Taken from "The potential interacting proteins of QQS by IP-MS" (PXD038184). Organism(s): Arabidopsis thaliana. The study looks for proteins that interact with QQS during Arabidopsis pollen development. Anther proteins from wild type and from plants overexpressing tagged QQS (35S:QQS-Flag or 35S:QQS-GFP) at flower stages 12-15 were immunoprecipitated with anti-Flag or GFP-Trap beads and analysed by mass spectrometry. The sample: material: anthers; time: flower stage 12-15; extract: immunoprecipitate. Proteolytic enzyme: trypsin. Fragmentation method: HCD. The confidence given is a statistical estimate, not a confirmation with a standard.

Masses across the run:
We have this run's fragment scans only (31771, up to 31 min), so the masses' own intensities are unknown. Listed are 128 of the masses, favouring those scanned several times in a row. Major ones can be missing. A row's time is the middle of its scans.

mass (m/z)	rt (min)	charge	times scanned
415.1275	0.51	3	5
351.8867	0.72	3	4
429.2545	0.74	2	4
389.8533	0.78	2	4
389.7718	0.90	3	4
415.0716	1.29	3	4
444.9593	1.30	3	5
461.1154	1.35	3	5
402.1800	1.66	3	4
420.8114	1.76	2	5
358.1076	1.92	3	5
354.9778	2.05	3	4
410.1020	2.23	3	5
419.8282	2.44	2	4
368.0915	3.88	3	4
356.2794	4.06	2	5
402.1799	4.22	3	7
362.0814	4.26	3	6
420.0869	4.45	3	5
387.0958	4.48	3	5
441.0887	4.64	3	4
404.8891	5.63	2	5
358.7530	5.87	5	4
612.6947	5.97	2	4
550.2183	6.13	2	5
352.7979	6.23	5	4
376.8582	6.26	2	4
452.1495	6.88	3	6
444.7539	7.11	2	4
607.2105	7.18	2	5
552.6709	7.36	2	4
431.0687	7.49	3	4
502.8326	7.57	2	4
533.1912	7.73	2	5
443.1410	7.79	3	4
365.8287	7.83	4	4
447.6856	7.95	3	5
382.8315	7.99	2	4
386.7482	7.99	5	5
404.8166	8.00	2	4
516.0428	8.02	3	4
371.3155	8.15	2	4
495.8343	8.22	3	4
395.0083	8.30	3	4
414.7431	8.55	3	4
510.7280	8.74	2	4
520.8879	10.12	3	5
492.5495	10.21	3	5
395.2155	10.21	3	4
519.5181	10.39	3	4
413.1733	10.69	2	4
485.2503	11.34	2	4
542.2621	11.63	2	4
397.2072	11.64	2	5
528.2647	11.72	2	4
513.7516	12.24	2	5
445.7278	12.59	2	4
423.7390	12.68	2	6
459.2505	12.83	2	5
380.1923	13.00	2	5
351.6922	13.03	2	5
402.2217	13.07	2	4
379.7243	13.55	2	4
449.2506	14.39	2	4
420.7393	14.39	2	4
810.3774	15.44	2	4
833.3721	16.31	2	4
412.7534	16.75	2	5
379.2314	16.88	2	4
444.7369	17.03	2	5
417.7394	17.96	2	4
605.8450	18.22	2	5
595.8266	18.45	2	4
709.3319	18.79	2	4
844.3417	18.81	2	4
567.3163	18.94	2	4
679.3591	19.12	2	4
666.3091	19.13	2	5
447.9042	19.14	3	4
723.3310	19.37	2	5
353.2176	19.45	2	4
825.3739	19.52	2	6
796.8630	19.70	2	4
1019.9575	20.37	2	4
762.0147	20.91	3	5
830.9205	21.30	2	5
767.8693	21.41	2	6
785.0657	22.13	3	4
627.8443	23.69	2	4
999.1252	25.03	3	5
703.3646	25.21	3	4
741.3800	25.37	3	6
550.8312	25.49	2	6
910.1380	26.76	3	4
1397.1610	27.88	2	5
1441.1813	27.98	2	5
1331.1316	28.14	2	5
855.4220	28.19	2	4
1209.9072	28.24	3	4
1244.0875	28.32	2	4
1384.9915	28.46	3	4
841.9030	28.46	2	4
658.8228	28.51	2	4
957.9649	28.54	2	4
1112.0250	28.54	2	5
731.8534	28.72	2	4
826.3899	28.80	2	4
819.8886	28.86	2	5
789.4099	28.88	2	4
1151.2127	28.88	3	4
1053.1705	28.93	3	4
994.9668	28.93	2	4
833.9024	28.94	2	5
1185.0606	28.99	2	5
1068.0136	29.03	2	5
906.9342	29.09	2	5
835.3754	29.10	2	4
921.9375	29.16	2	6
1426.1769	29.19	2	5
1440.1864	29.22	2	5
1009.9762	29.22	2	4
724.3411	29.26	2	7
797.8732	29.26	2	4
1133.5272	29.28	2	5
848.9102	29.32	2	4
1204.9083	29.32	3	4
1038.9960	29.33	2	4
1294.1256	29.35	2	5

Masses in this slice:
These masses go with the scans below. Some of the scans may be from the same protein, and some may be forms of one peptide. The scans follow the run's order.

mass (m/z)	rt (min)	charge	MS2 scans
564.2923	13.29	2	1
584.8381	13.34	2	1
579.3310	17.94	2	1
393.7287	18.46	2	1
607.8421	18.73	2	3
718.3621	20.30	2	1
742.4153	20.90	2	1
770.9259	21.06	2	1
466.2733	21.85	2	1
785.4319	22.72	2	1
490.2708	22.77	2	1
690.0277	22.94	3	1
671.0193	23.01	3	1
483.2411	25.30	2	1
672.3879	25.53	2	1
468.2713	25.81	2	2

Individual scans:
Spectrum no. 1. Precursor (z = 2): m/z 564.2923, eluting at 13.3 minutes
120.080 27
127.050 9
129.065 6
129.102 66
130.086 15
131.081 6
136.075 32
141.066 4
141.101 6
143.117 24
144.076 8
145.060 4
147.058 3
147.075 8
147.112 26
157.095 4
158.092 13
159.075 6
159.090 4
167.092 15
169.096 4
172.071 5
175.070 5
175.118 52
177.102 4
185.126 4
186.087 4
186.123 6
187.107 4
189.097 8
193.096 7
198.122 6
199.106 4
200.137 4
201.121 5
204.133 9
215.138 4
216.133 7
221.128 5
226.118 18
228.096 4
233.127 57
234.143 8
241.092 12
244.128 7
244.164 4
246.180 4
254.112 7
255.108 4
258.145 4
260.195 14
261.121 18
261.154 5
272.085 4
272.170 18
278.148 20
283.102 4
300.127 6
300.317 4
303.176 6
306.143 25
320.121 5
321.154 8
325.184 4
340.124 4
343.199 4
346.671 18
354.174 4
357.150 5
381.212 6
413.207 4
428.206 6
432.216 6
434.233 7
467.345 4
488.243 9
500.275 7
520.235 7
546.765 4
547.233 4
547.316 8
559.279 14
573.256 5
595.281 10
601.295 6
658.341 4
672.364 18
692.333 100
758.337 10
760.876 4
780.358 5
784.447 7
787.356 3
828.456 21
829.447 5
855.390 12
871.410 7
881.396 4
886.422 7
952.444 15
Assignment: [+57.0215]-NQGVIAPTDR
ID confidence: 40%
Lower-ranked matches: none in contention
From: Threonine synthase 1, chloroplastic (TS1, Q9S7B5), if the peptide is right
Matched peaks: 175.118 y1+ | 488.243 y4+ | 559.279 y5+ | 672.364 y6+ | 828.456 y8+ | 172.071 b1+ | 300.127 b2+ | 357.150 b3+ | 158.092 y1-NH3+ | 283.102 b2-NH3+ | 340.124 b3-NH3+ | 144.076 a1+

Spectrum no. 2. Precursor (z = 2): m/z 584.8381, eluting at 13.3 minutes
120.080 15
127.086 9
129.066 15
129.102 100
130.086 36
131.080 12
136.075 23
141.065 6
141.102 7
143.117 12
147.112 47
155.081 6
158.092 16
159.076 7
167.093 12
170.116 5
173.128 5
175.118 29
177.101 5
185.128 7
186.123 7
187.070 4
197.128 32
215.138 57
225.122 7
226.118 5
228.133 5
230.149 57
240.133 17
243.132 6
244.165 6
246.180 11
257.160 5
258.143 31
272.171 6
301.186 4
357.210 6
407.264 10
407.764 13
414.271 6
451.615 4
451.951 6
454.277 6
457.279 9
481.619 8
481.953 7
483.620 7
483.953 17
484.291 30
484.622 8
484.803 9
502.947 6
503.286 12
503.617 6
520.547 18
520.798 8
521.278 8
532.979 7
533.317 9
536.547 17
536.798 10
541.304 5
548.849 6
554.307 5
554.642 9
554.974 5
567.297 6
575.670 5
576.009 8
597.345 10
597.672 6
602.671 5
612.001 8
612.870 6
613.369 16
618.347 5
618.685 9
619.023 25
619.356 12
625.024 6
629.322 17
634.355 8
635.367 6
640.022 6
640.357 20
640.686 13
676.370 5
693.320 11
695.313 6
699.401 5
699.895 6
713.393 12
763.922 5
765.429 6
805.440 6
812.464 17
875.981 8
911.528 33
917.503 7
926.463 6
Assignment: [+57.0215]-TVVVSTAHGLK
ID confidence: 85%
Lower-ranked matches: none in contention
From: Threonine synthase 1, chloroplastic (TS1, Q9S7B5) (or a close relative)
Matched peaks: 147.112 y1+ | 454.277 y4+ | 713.393 y7+ | 812.464 y8+ | 911.528 y9+ | 159.076 b1+ | 258.143 b2+ | 357.210 b3+ | 129.102 y1-H2O+ | 130.086 y1-NH3+ | 240.133 b2-H2O+ | 131.080 a1+ | 230.149 a2+

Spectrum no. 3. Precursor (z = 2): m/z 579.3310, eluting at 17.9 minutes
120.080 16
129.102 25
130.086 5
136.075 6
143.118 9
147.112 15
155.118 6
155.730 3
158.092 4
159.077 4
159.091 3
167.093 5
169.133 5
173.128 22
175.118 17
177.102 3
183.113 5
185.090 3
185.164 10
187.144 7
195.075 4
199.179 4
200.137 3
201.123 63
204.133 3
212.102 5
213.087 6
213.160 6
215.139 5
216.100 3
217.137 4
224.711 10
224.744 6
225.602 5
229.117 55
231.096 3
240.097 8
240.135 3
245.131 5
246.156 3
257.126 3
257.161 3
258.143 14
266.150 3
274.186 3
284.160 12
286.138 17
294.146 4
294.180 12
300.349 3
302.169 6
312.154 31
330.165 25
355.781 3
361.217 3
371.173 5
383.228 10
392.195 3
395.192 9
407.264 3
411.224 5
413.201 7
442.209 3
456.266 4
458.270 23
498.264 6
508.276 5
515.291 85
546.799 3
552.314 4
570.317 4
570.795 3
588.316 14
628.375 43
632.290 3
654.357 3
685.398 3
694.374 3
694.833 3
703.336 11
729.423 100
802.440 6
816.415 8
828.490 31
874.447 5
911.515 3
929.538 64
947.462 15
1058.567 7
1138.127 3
Assignment: VETVTLGPSVR
ID confidence: 99%
Lower-ranked matches: none in contention
From: Small ribosomal subunit protein uS11y (RPS14B, Q9CAX6)
Matched peaks: 175.118 y1+ | 274.186 y2+ | 361.217 y3+ | 458.270 y4+ | 515.291 y5+ | 628.375 y6+ | 729.423 y7+ | 828.490 y8+ | 929.538 y9+ | 229.117 b2+ | 330.165 b3+ | 158.092 y1-NH3+ | 257.161 y2-NH3+ | 498.264 y5-NH3+ | 456.266 y9-H2O++ | 312.154 b3-H2O+ | 411.224 b4-H2O+ | 201.123 a2+ | 302.169 a3+ | 570.317 precursor-H2O++ | 185.090 int(PS) | 187.144 int(TL-CO) | 213.087 int(ET-H2O) | 215.139 int(TL) | 231.096 int(ET) | 266.150 int(PSV-H2O) | 284.160 int(PSV)

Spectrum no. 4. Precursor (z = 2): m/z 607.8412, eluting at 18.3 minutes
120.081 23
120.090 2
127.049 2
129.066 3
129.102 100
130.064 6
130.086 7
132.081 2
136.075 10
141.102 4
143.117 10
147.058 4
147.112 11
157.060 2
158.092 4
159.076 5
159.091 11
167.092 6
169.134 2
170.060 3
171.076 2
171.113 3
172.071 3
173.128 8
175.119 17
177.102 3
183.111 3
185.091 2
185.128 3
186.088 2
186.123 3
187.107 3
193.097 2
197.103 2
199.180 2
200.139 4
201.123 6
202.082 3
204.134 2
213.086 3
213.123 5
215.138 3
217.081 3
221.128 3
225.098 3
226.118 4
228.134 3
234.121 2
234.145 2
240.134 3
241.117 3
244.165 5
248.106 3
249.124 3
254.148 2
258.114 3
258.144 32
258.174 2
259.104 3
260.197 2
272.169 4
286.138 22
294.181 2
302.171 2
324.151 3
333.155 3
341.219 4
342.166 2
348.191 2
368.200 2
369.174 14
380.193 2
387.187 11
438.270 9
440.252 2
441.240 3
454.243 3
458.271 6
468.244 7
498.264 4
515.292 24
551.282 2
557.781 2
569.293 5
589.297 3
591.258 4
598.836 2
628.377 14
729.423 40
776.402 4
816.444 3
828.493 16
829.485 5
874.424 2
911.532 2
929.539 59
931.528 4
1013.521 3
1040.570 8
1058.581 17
Relative to scan 3, the neutral mass is about 57.02 Da heavier. Shared peaks include scan 3's y1+, y4+, y5+, y6+, y7+, y8+ and y9+. Shifted by that mass: that scan's b2+ to 286.138, b3+ to 387.187.
Assignment: [+57.0215]-VETVTLGPSVR
ID confidence: 75%
Lower-ranked matches: VE[+57.0215]TVTLGPSVR, 5%
Same sequence; the site is what is uncertain.
From: Small ribosomal subunit protein uS11y (RPS14B, Q9CAX6), if the peptide is right
Matched peaks (best match): 175.119 y1+ | 458.271 y4+ | 515.292 y5+ | 628.377 y6+ | 729.423 y7+ | 828.493 y8+ | 929.539 y9+ | 1058.581 y10+ | 286.138 b2+ | 387.187 b3+ | 158.092 y1-NH3+ | 441.240 y4-NH3+ | 498.264 y5-NH3+ | 911.532 y9-H2O+ | 369.174 b3-H2O+ | 468.244 b4-H2O+ | 569.293 b5-H2O+ | 129.102 a1+ | 258.144 a2+ | 598.836 precursor-H2O++ | 143.117 int(LG-CO) | 171.113 int(LG) | 173.128 int(TV-CO) | 183.111 int(TV-H2O) | 185.091 int(PS) | 187.107 int(SV) | 201.123 int(TV) | 215.138 int(TL) | 302.171 int(TVT)

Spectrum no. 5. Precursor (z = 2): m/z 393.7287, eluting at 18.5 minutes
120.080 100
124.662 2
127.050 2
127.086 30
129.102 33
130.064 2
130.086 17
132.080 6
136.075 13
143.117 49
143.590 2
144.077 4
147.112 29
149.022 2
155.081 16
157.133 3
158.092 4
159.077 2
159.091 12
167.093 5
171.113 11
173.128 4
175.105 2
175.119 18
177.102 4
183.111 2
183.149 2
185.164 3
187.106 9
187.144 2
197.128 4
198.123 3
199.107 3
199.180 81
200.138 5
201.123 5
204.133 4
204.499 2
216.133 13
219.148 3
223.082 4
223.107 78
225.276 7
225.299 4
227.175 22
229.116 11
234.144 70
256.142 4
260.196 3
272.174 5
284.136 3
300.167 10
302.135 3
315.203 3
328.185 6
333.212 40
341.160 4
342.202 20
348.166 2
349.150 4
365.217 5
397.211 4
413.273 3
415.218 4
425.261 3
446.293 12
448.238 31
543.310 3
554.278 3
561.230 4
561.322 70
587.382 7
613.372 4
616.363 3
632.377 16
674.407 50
Assignment: GPWLVSK
ID confidence: 99%
Lower-ranked matches: none in contention
From: hypothetical protein (At3g55290, A0A654FFZ1)
Matched peaks: 147.112 y1+ | 234.144 y2+ | 333.212 y3+ | 446.293 y4+ | 632.377 y5+ | 365.217 y6++ | 155.081 b2+ | 341.160 b3+ | 129.102 y1-H2O+ | 130.086 y1-NH3+ | 216.133 y2-H2O+ | 315.203 y3-H2O+ | 127.086 a2+ | 159.091 imm. W

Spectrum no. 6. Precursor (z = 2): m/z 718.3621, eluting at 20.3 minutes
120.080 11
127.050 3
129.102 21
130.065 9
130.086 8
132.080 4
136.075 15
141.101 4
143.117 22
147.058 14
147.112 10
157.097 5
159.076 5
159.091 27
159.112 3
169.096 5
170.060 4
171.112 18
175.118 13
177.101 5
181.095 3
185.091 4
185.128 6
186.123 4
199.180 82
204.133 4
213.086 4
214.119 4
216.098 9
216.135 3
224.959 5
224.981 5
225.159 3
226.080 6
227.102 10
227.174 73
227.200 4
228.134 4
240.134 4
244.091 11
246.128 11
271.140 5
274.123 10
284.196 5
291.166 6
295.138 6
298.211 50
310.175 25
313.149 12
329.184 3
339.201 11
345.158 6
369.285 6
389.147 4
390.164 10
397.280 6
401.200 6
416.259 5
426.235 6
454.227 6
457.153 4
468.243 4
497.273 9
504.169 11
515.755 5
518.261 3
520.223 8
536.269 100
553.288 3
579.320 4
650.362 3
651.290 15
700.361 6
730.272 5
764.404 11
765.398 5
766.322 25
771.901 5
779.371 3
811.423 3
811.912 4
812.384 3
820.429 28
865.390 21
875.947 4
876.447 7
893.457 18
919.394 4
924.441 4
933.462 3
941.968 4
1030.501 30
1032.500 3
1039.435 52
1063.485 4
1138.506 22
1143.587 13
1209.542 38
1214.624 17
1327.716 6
Assignment: IIAVC[+71.0371]VDDPEYK
ID confidence: 90%
Lower-ranked matches: none in contention
From: Soluble inorganic pyrophosphatase 5 (PPA5, O82597) (or a close relative)
Matched peaks: 147.112 y1+ | 310.175 y2+ | 536.269 y4+ | 651.290 y5+ | 766.322 y6+ | 865.390 y7+ | 1039.435 y8+ | 520.223 y8++ | 1138.506 y9+ | 1209.542 y10+ | 227.174 b2+ | 298.211 b3+ | 397.280 b4+ | 129.102 y1-H2O+ | 130.086 y1-NH3+ | 518.261 y4-H2O+ | 199.180 a2+ | 369.285 a4+ | 143.117 int(AV-CO) | 171.112 int(AV) | 185.091 int(DP-CO) | 185.128 int(IA) | 213.086 int(DP) | 227.102 int(PE) | 246.128 int(VC[+71.0371]-CO) | 274.123 int(VC[+71.0371]) | 284.196 int(IAV) | 345.158 int(AVC[+71.0371]) | 389.147 int(C[+71.0371]VD) | 390.164 int(PEY) | 457.153 int(DDPE) | 136.075 imm. Y

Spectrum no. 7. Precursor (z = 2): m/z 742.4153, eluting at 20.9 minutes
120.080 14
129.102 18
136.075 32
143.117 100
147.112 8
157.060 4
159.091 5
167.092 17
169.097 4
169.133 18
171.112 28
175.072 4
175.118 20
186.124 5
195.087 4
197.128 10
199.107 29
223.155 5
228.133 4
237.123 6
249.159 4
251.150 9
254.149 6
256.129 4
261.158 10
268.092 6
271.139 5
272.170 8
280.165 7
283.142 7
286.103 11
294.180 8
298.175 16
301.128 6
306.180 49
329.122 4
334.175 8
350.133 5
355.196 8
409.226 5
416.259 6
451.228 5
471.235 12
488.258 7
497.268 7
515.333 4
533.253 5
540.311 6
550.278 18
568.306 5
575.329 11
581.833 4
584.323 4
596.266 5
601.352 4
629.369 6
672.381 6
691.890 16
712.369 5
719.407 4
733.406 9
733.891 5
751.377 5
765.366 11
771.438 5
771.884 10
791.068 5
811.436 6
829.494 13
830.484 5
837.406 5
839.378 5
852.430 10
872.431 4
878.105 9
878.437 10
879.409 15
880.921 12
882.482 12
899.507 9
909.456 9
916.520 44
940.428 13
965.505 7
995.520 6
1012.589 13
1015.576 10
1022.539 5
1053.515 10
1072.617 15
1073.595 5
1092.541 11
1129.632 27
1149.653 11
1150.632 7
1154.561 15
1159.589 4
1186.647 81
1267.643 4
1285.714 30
Assignment: TPVGGGVSSLNVQLR
ID confidence: 99%
Lower-ranked matches: none in contention
From: hypothetical protein (AT9943_LOCUS17567, A0A7G2F3G0)
Matched peaks: 175.118 y1+ | 416.259 y3+ | 515.333 y4+ | 629.369 y5+ | 829.494 y7+ | 916.520 y8+ | 1015.576 y9+ | 1072.617 y10+ | 1129.632 y11+ | 1186.647 y12+ | 1285.714 y13+ | 691.890 y14++ | 199.107 b2+ | 298.175 b3+ | 355.196 b4+ | 568.306 b7+ | 280.165 b3-H2O+ | 451.228 b6-H2O+ | 171.112 a2+ | 540.311 a7+ | 733.406 precursor-H2O++ | 733.891 precursor-NH3++ | 254.149 int(PVG) | 271.139 int(VGGG)

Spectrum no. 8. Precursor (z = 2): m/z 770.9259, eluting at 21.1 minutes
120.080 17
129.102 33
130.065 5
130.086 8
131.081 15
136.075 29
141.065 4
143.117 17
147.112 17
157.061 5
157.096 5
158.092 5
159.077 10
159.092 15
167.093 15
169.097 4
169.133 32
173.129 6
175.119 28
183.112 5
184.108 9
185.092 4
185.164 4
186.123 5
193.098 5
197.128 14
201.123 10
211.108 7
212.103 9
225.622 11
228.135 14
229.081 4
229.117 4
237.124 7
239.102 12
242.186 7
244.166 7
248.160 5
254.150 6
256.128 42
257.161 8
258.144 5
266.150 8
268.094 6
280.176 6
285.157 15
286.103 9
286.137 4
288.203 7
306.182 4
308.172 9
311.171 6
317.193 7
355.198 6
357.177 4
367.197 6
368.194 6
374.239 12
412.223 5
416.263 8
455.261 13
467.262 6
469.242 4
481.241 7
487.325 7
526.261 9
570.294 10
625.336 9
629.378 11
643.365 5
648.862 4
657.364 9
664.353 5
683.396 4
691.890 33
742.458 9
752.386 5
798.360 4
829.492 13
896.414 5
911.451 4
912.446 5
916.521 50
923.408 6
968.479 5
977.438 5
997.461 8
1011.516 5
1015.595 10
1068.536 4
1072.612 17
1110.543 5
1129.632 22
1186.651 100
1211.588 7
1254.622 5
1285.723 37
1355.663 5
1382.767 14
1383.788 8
Assignment: [+57.0215]-TPVGGGVSSLNVQLR
ID confidence: 50%
Lower-ranked matches: none in contention
From: hypothetical protein (AT9943_LOCUS17567, A0A7G2F3G0), if the peptide is right
Matched peaks: 175.119 y1+ | 288.203 y2+ | 416.263 y3+ | 629.378 y5+ | 742.458 y6+ | 829.492 y7+ | 916.521 y8+ | 1015.595 y9+ | 1072.612 y10+ | 1129.632 y11+ | 1186.651 y12+ | 1285.723 y13+ | 643.365 y13++ | 1382.767 y14+ | 691.890 y14++ | 159.077 b1+ | 256.128 b2+ | 355.198 b3+ | 412.223 b4+ | 469.242 b5+ | 526.261 b6+ | 625.336 b7+ | 158.092 y1-NH3+ | 131.081 a1+ | 228.135 a2+ | 129.102 int(VG-CO) | 157.096 int(VG) | 169.133 int(PV-CO) | 173.129 int(SL-CO) | 183.112 int(SL-H2O) | 197.128 int(PV) | 201.123 int(SL) | 254.150 int(PVG) | 311.171 int(PVGG) | 368.194 int(PVGGG) | 455.261 int(LNVQ) | 467.262 int(PVGGGV)

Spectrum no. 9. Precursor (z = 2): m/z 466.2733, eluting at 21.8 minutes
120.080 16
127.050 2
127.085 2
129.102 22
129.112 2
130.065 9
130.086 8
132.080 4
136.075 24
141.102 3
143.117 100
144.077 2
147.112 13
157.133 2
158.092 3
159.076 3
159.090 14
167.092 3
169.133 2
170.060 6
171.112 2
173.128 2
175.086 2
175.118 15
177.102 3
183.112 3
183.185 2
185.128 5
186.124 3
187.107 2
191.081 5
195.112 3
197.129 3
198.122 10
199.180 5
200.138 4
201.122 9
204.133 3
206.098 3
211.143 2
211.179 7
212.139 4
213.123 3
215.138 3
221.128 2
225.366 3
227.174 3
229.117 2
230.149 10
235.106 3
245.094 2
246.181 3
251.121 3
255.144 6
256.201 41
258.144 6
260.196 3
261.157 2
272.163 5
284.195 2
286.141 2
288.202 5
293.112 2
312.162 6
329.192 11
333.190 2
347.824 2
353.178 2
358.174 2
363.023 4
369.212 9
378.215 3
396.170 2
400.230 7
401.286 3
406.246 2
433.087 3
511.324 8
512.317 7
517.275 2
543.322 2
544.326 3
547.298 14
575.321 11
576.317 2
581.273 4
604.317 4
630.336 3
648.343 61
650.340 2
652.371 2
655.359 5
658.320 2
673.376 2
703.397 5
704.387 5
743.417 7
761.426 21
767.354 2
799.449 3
Assignment: [+57.0215]-LLTFAGPR
ID confidence: 90%
Lower-ranked matches: none in contention
From: hypothetical protein (AT9943_LOCUS17567, A0A7G2F3G0)
Matched peaks: 175.118 y1+ | 329.192 y3+ | 400.230 y4+ | 547.298 y5+ | 648.343 y6+ | 761.426 y7+ | 171.112 b1+ | 284.195 b2+ | 158.092 y1-NH3+ | 255.144 y2-NH3+ | 312.162 y3-NH3+ | 630.336 y6-H2O+ | 743.417 y7-H2O+ | 143.117 a1+ | 256.201 a2+ | 197.129 int(LT-H2O) | 215.138 int(LT) | 120.080 imm. F | 129.112 imm. R

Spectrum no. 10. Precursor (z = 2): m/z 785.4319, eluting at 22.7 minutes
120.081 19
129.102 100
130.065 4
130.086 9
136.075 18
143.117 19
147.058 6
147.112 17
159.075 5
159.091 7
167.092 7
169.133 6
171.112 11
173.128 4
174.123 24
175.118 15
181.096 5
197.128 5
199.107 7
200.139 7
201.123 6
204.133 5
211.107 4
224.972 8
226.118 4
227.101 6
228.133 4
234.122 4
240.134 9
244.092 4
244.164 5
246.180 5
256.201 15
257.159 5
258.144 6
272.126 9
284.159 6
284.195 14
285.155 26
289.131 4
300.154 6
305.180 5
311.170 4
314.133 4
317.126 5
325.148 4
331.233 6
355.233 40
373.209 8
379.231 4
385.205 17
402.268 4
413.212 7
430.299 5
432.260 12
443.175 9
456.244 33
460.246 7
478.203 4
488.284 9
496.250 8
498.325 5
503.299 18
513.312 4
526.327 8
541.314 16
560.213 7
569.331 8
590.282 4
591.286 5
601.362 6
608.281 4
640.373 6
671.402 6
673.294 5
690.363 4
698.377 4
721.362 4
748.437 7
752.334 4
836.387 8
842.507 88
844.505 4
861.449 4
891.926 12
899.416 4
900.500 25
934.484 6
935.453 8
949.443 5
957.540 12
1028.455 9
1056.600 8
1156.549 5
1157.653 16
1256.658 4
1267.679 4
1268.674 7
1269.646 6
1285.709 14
Assignment: [+57.0215]-VQQTVDPGLTSLVR
ID confidence: 35%
Lower-ranked matches: none in contention
From: hypothetical protein (At3g55290, A0A654FFZ1), if the peptide is right
Matched peaks: 175.118 y1+ | 842.507 y8+ | 957.540 y9+ | 1056.600 y10+ | 1157.653 y11+ | 1285.709 y12+ | 285.155 b2+ | 413.212 b3+ | 671.402 y6-NH3+ | 1268.674 y12-NH3+ | 698.377 y13-H2O++ | 496.250 b4-H2O+ | 129.102 a1+ | 257.159 a2+ | 456.244 int(PGLTS) | 569.331 int(PGLTSL)

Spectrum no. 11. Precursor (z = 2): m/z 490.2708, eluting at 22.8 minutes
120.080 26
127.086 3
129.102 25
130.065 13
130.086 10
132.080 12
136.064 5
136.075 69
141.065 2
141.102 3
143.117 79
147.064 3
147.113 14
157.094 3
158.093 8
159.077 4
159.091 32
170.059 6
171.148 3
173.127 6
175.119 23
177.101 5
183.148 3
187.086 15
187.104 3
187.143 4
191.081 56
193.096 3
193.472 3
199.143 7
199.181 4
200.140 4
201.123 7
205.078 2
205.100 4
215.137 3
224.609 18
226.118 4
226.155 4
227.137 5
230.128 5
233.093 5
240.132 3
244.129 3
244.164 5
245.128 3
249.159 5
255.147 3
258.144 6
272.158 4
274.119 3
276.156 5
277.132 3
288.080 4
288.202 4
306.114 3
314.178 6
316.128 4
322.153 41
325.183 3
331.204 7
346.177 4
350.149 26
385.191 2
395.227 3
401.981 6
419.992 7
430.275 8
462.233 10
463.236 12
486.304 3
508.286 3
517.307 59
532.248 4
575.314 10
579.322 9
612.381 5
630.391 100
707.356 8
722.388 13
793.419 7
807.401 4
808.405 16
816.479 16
Assignment: YWISVGVR
ID confidence: 99%
Lower-ranked matches: none in contention
From: L-ascorbate oxidase (AAO, Q8LPL3)
Matched peaks: 175.119 y1+ | 331.204 y3+ | 430.275 y4+ | 517.307 y5+ | 630.391 y6+ | 350.149 b2+ | 463.236 b3+ | 158.093 y1-NH3+ | 314.178 y3-NH3+ | 612.381 y6-H2O+ | 322.153 a2+ | 173.127 int(IS-CO) | 201.123 int(IS) | 226.118 int(SVG-H2O) | 244.129 int(SVG) | 136.075 imm. Y | 159.091 imm. W

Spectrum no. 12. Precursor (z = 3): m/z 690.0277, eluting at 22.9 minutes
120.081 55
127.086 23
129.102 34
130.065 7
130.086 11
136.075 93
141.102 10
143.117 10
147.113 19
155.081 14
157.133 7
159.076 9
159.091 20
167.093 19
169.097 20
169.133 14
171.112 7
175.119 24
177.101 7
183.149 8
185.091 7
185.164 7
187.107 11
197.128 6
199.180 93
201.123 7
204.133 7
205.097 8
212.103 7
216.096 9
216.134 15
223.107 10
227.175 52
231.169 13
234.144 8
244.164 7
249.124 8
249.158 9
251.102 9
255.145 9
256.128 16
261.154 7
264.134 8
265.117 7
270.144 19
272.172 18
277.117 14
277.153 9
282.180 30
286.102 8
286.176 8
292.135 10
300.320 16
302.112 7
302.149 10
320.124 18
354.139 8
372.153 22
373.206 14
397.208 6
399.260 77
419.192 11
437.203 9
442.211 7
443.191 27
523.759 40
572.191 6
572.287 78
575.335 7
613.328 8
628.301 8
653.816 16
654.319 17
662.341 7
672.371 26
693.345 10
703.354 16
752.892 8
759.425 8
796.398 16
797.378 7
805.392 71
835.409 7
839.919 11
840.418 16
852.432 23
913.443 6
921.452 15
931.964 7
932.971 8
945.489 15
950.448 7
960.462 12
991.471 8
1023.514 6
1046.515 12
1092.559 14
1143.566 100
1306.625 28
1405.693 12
Assignment: ILYSSVVYPH[+57.0215]NYGFVPR
ID confidence: 90%
Lower-ranked matches: none in contention
From: Soluble inorganic pyrophosphatase 5 (PPA5, O82597) (or a close relative)
Matched peaks: 175.119 y1+ | 272.172 y2+ | 575.335 y5+ | 852.432 y7+ | 1046.515 y8+ | 523.759 y8++ | 1143.566 y9+ | 572.287 y9++ | 1306.625 y10+ | 653.816 y10++ | 1405.693 y11+ | 703.354 y11++ | 752.892 y12++ | 796.398 y13++ | 839.919 y14++ | 921.452 y15++ | 227.175 b2+ | 255.145 y2-NH3+ | 835.409 y7-NH3+ | 840.418 b14-H2O++ | 199.180 a2+ | 169.097 int(SV-H2O) | 169.133 int(VP-CO) | 177.101 int(GF-CO) | 187.107 int(SV) | 197.128 int(VP) | 205.097 int(GF) | 223.107 int(YS-CO) | 249.158 int(LY-CO) | 251.102 int(YS) | 277.153 int(LY) | 286.176 int(SVV) | 373.206 int(SSVV) | 437.203 int(YSSV) | 120.081 imm. F | 136.075 imm. Y | 654.319 y10++ iso1

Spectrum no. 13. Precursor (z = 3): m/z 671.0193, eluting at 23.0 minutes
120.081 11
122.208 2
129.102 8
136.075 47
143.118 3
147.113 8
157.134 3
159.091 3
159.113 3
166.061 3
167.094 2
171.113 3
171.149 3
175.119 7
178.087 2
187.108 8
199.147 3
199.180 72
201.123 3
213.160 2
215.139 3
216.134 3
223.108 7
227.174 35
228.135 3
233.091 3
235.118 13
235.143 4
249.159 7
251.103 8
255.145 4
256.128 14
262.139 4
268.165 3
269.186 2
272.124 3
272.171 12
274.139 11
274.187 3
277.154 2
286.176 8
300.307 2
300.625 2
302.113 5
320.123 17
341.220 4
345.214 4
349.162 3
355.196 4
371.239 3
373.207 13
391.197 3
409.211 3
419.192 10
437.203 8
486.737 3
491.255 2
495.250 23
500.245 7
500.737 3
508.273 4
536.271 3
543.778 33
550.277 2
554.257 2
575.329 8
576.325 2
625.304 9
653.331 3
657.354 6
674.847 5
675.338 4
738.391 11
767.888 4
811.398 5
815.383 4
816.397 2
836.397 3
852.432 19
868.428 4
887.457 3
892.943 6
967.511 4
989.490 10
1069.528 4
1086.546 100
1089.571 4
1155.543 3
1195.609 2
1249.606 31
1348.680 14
Compared with scan 12, this peptide measures about 57.03 Da lighter. Shared peaks include scan 12's b2+, y1+, y2+, y5+ and y7+. Moved by the same mass, divided by the ion's charge: that scan's y8+ to 989.490, y8++ to 495.250, y9+ to 1086.546, y9++ to 543.778, y10+ to 1249.606.
Assignment: ILYSSVVYPHNYGFVPR
ID confidence: 99%
Lower-ranked matches: none in contention
From: Soluble inorganic pyrophosphatase 5 (PPA5, O82597) (or a close relative)
Matched peaks: 175.119 y1+ | 272.171 y2+ | 371.239 y3+ | 575.329 y5+ | 738.391 y6+ | 852.432 y7+ | 989.490 y8+ | 495.250 y8++ | 1086.546 y9+ | 543.778 y9++ | 1249.606 y10+ | 625.304 y10++ | 1348.680 y11+ | 674.847 y11++ | 767.888 y13++ | 811.398 y14++ | 892.943 y15++ | 227.174 b2+ | 255.145 y2-NH3+ | 486.737 y8-NH3++ | 1069.528 y9-NH3+ | 199.180 a2+ | 159.113 int(SV-CO) | 187.108 int(SV) | 223.108 int(YS-CO) | 233.091 int(YS-H2O) | 235.118 int(PH) | 249.159 int(LY-CO) | 251.103 int(YS) | 256.128 int(SSV-H2O) | 268.165 int(SVV-H2O) | 274.139 int(SSV) | 277.154 int(LY) | 286.176 int(SVV) | 349.162 int(PHN) | 373.207 int(SSVV) | 437.203 int(YSSV) | 120.081 imm. F | 136.075 imm. Y

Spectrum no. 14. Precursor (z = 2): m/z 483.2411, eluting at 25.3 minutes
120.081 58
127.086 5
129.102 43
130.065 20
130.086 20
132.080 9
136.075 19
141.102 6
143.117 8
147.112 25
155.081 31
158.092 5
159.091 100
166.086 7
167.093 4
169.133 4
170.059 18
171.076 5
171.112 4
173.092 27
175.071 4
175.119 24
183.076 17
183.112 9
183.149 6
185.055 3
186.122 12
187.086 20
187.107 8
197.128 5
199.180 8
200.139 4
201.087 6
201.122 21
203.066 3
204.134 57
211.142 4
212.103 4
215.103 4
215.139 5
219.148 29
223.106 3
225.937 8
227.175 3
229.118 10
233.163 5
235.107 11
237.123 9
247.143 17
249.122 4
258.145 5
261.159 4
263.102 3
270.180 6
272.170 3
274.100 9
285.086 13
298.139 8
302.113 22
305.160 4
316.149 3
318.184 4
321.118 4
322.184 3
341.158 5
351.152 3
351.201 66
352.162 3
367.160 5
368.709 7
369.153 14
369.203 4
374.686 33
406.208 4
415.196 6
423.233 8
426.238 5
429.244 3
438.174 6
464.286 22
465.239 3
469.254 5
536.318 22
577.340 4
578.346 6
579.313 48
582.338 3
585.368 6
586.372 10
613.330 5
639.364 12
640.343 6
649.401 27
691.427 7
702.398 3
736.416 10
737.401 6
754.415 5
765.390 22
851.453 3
Assignment: EAWDIFGK
ID confidence: 99%
Lower-ranked matches: none in contention
From: hypothetical protein (At3g55290, A0A654FFZ1)
Matched peaks: 147.112 y1+ | 204.134 y2+ | 351.201 y3+ | 464.286 y4+ | 579.313 y5+ | 765.390 y6+ | 201.087 b2+ | 129.102 y1-H2O+ | 130.086 y1-NH3+ | 186.122 y2-H2O+ | 187.107 y2-NH3+ | 374.686 y6-NH3++ | 183.076 b2-H2O+ | 369.153 b3-H2O+ | 173.092 a2+ | 201.122 int(DI-CO) | 229.118 int(DI) | 233.163 int(IF-CO) | 261.159 int(IF) | 302.113 int(WD) | 415.196 int(WDI) | 120.081 imm. F | 159.091 imm. W

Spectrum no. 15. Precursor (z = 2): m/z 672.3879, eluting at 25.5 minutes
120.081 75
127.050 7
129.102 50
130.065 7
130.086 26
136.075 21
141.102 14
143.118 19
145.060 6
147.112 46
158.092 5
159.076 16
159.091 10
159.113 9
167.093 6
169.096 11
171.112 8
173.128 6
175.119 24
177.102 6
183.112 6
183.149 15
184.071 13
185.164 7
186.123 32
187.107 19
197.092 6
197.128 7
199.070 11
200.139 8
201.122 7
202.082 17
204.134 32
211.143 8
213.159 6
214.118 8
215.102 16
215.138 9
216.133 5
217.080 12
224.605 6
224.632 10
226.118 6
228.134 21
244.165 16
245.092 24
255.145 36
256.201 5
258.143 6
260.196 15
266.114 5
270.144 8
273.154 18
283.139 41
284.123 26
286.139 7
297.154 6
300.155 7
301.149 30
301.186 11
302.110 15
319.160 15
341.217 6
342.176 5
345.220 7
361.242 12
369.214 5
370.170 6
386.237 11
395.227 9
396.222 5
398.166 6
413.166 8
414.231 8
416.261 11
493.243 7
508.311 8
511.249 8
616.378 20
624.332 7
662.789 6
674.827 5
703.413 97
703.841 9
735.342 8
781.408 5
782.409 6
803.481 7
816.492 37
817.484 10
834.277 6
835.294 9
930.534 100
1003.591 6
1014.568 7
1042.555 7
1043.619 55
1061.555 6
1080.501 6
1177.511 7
Assignment: GGSVINISSIAGIR
ID confidence: 99%
Lower-ranked matches: none in contention
From: hypothetical protein (At3g55290, A0A654FFZ1)
Matched peaks: 175.119 y1+ | 345.220 y3+ | 416.261 y4+ | 616.378 y6+ | 703.413 y7+ | 816.492 y8+ | 930.534 y9+ | 1043.619 y10+ | 202.082 b3+ | 301.149 b4+ | 414.231 b5+ | 158.092 y1-NH3+ | 184.071 b3-H2O+ | 283.139 b4-H2O+ | 396.222 b5-H2O+ | 511.249 b6-NH3+ | 624.332 b7-NH3+ | 273.154 a4+ | 386.237 a5+ | 341.217 int(INI)

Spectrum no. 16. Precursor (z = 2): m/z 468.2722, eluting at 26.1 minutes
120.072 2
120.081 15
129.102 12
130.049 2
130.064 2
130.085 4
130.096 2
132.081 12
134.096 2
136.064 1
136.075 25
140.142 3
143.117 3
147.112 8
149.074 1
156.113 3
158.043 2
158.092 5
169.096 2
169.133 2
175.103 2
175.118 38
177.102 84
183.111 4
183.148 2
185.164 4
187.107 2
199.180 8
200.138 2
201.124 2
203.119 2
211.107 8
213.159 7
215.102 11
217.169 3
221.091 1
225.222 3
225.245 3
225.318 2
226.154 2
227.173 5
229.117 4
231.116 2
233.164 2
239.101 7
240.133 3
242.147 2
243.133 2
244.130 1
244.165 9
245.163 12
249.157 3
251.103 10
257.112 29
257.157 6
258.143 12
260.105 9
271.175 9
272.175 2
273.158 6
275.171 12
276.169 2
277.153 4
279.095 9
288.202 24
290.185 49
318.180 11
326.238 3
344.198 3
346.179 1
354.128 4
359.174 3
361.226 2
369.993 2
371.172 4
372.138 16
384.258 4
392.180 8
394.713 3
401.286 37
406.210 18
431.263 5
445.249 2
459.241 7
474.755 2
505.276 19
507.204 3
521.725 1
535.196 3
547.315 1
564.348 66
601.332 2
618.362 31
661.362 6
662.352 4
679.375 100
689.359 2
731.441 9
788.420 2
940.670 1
Assignment: [+57.0215]-FLIVMQK
ID confidence: 90%
Lower-ranked matches: none in contention
From: Small ribosomal subunit protein uS8z/uS8w (RPS15AA, P42798) (or a close relative)
Matched peaks: 147.112 y1+ | 275.171 y2+ | 406.210 y3+ | 505.276 y4+ | 618.362 y5+ | 731.441 y6+ | 318.180 b2+ | 431.263 b3+ | 661.362 b5+ | 129.102 y1-H2O+ | 130.085 y1-NH3+ | 257.157 y2-H2O+ | 258.143 y2-NH3+ | 601.332 y5-NH3+ | 177.102 a1+ | 290.185 a2+ | 344.198 int(IVM) | 359.174 int(VMQ) | 120.081 imm. F

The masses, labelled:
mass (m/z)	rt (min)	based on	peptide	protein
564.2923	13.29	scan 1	[+57.0215]-NQGVIAPTDR (only a guess)	TS1, if the peptide is right
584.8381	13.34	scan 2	[+57.0215]-TVVVSTAHGLK	TS1 (or a close relative)
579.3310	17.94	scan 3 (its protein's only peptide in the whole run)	VETVTLGPSVR	RPS14B (rests on one peptide)
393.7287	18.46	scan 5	GPWLVSK	hypothetical protein (A0A654FFZ1)
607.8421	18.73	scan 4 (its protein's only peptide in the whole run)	[+57.0215]-VETVTLGPSVR (uncertain)	RPS14B, if the peptide is right (rests on one peptide)
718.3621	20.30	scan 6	IIAVC[+71.0371]VDDPEYK	PPA5 (or a close relative)
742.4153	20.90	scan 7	TPVGGGVSSLNVQLR	hypothetical protein (A0A7G2F3G0)
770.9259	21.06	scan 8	[+57.0215]-TPVGGGVSSLNVQLR (only a guess)	hypothetical protein (A0A7G2F3G0), if the peptide is right
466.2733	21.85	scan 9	[+57.0215]-LLTFAGPR	hypothetical protein (A0A7G2F3G0)
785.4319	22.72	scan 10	[+57.0215]-VQQTVDPGLTSLVR (only a guess)	hypothetical protein (A0A654FFZ1), if the peptide is right
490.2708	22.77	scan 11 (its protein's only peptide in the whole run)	YWISVGVR	AAO (rests on one peptide)
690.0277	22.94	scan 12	ILYSSVVYPH[+57.0215]NYGFVPR	PPA5 (or a close relative)
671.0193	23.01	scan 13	ILYSSVVYPHNYGFVPR	PPA5 (or a close relative)
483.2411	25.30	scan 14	EAWDIFGK	hypothetical protein (A0A654FFZ1)
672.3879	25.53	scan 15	GGSVINISSIAGIR	hypothetical protein (A0A654FFZ1)
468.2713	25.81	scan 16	[+57.0215]-FLIVMQK	RPS15AA (or a close relative)

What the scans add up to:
- Scans 5, 14 and 15: 3 peptides of hypothetical protein (At3g55290, A0A654FFZ1). These scans cover residues 94-101, 136-142 and 154-167 of its 280 residues. Scan 10 may belong here too.
- Scans 6, 12 and 13: 2 peptides of Soluble inorganic pyrophosphatase 5 (PPA5, O82597). These scans cover residues 81-97 and 142-153 of its 216 residues. Each could also come from a close relative.
- Scans 7 and 9: 2 peptides of hypothetical protein (AT9943_LOCUS17567, A0A7G2F3G0). These scans cover residues 102-116 and 634-641 of its 752 residues. Scan 8 may belong here too.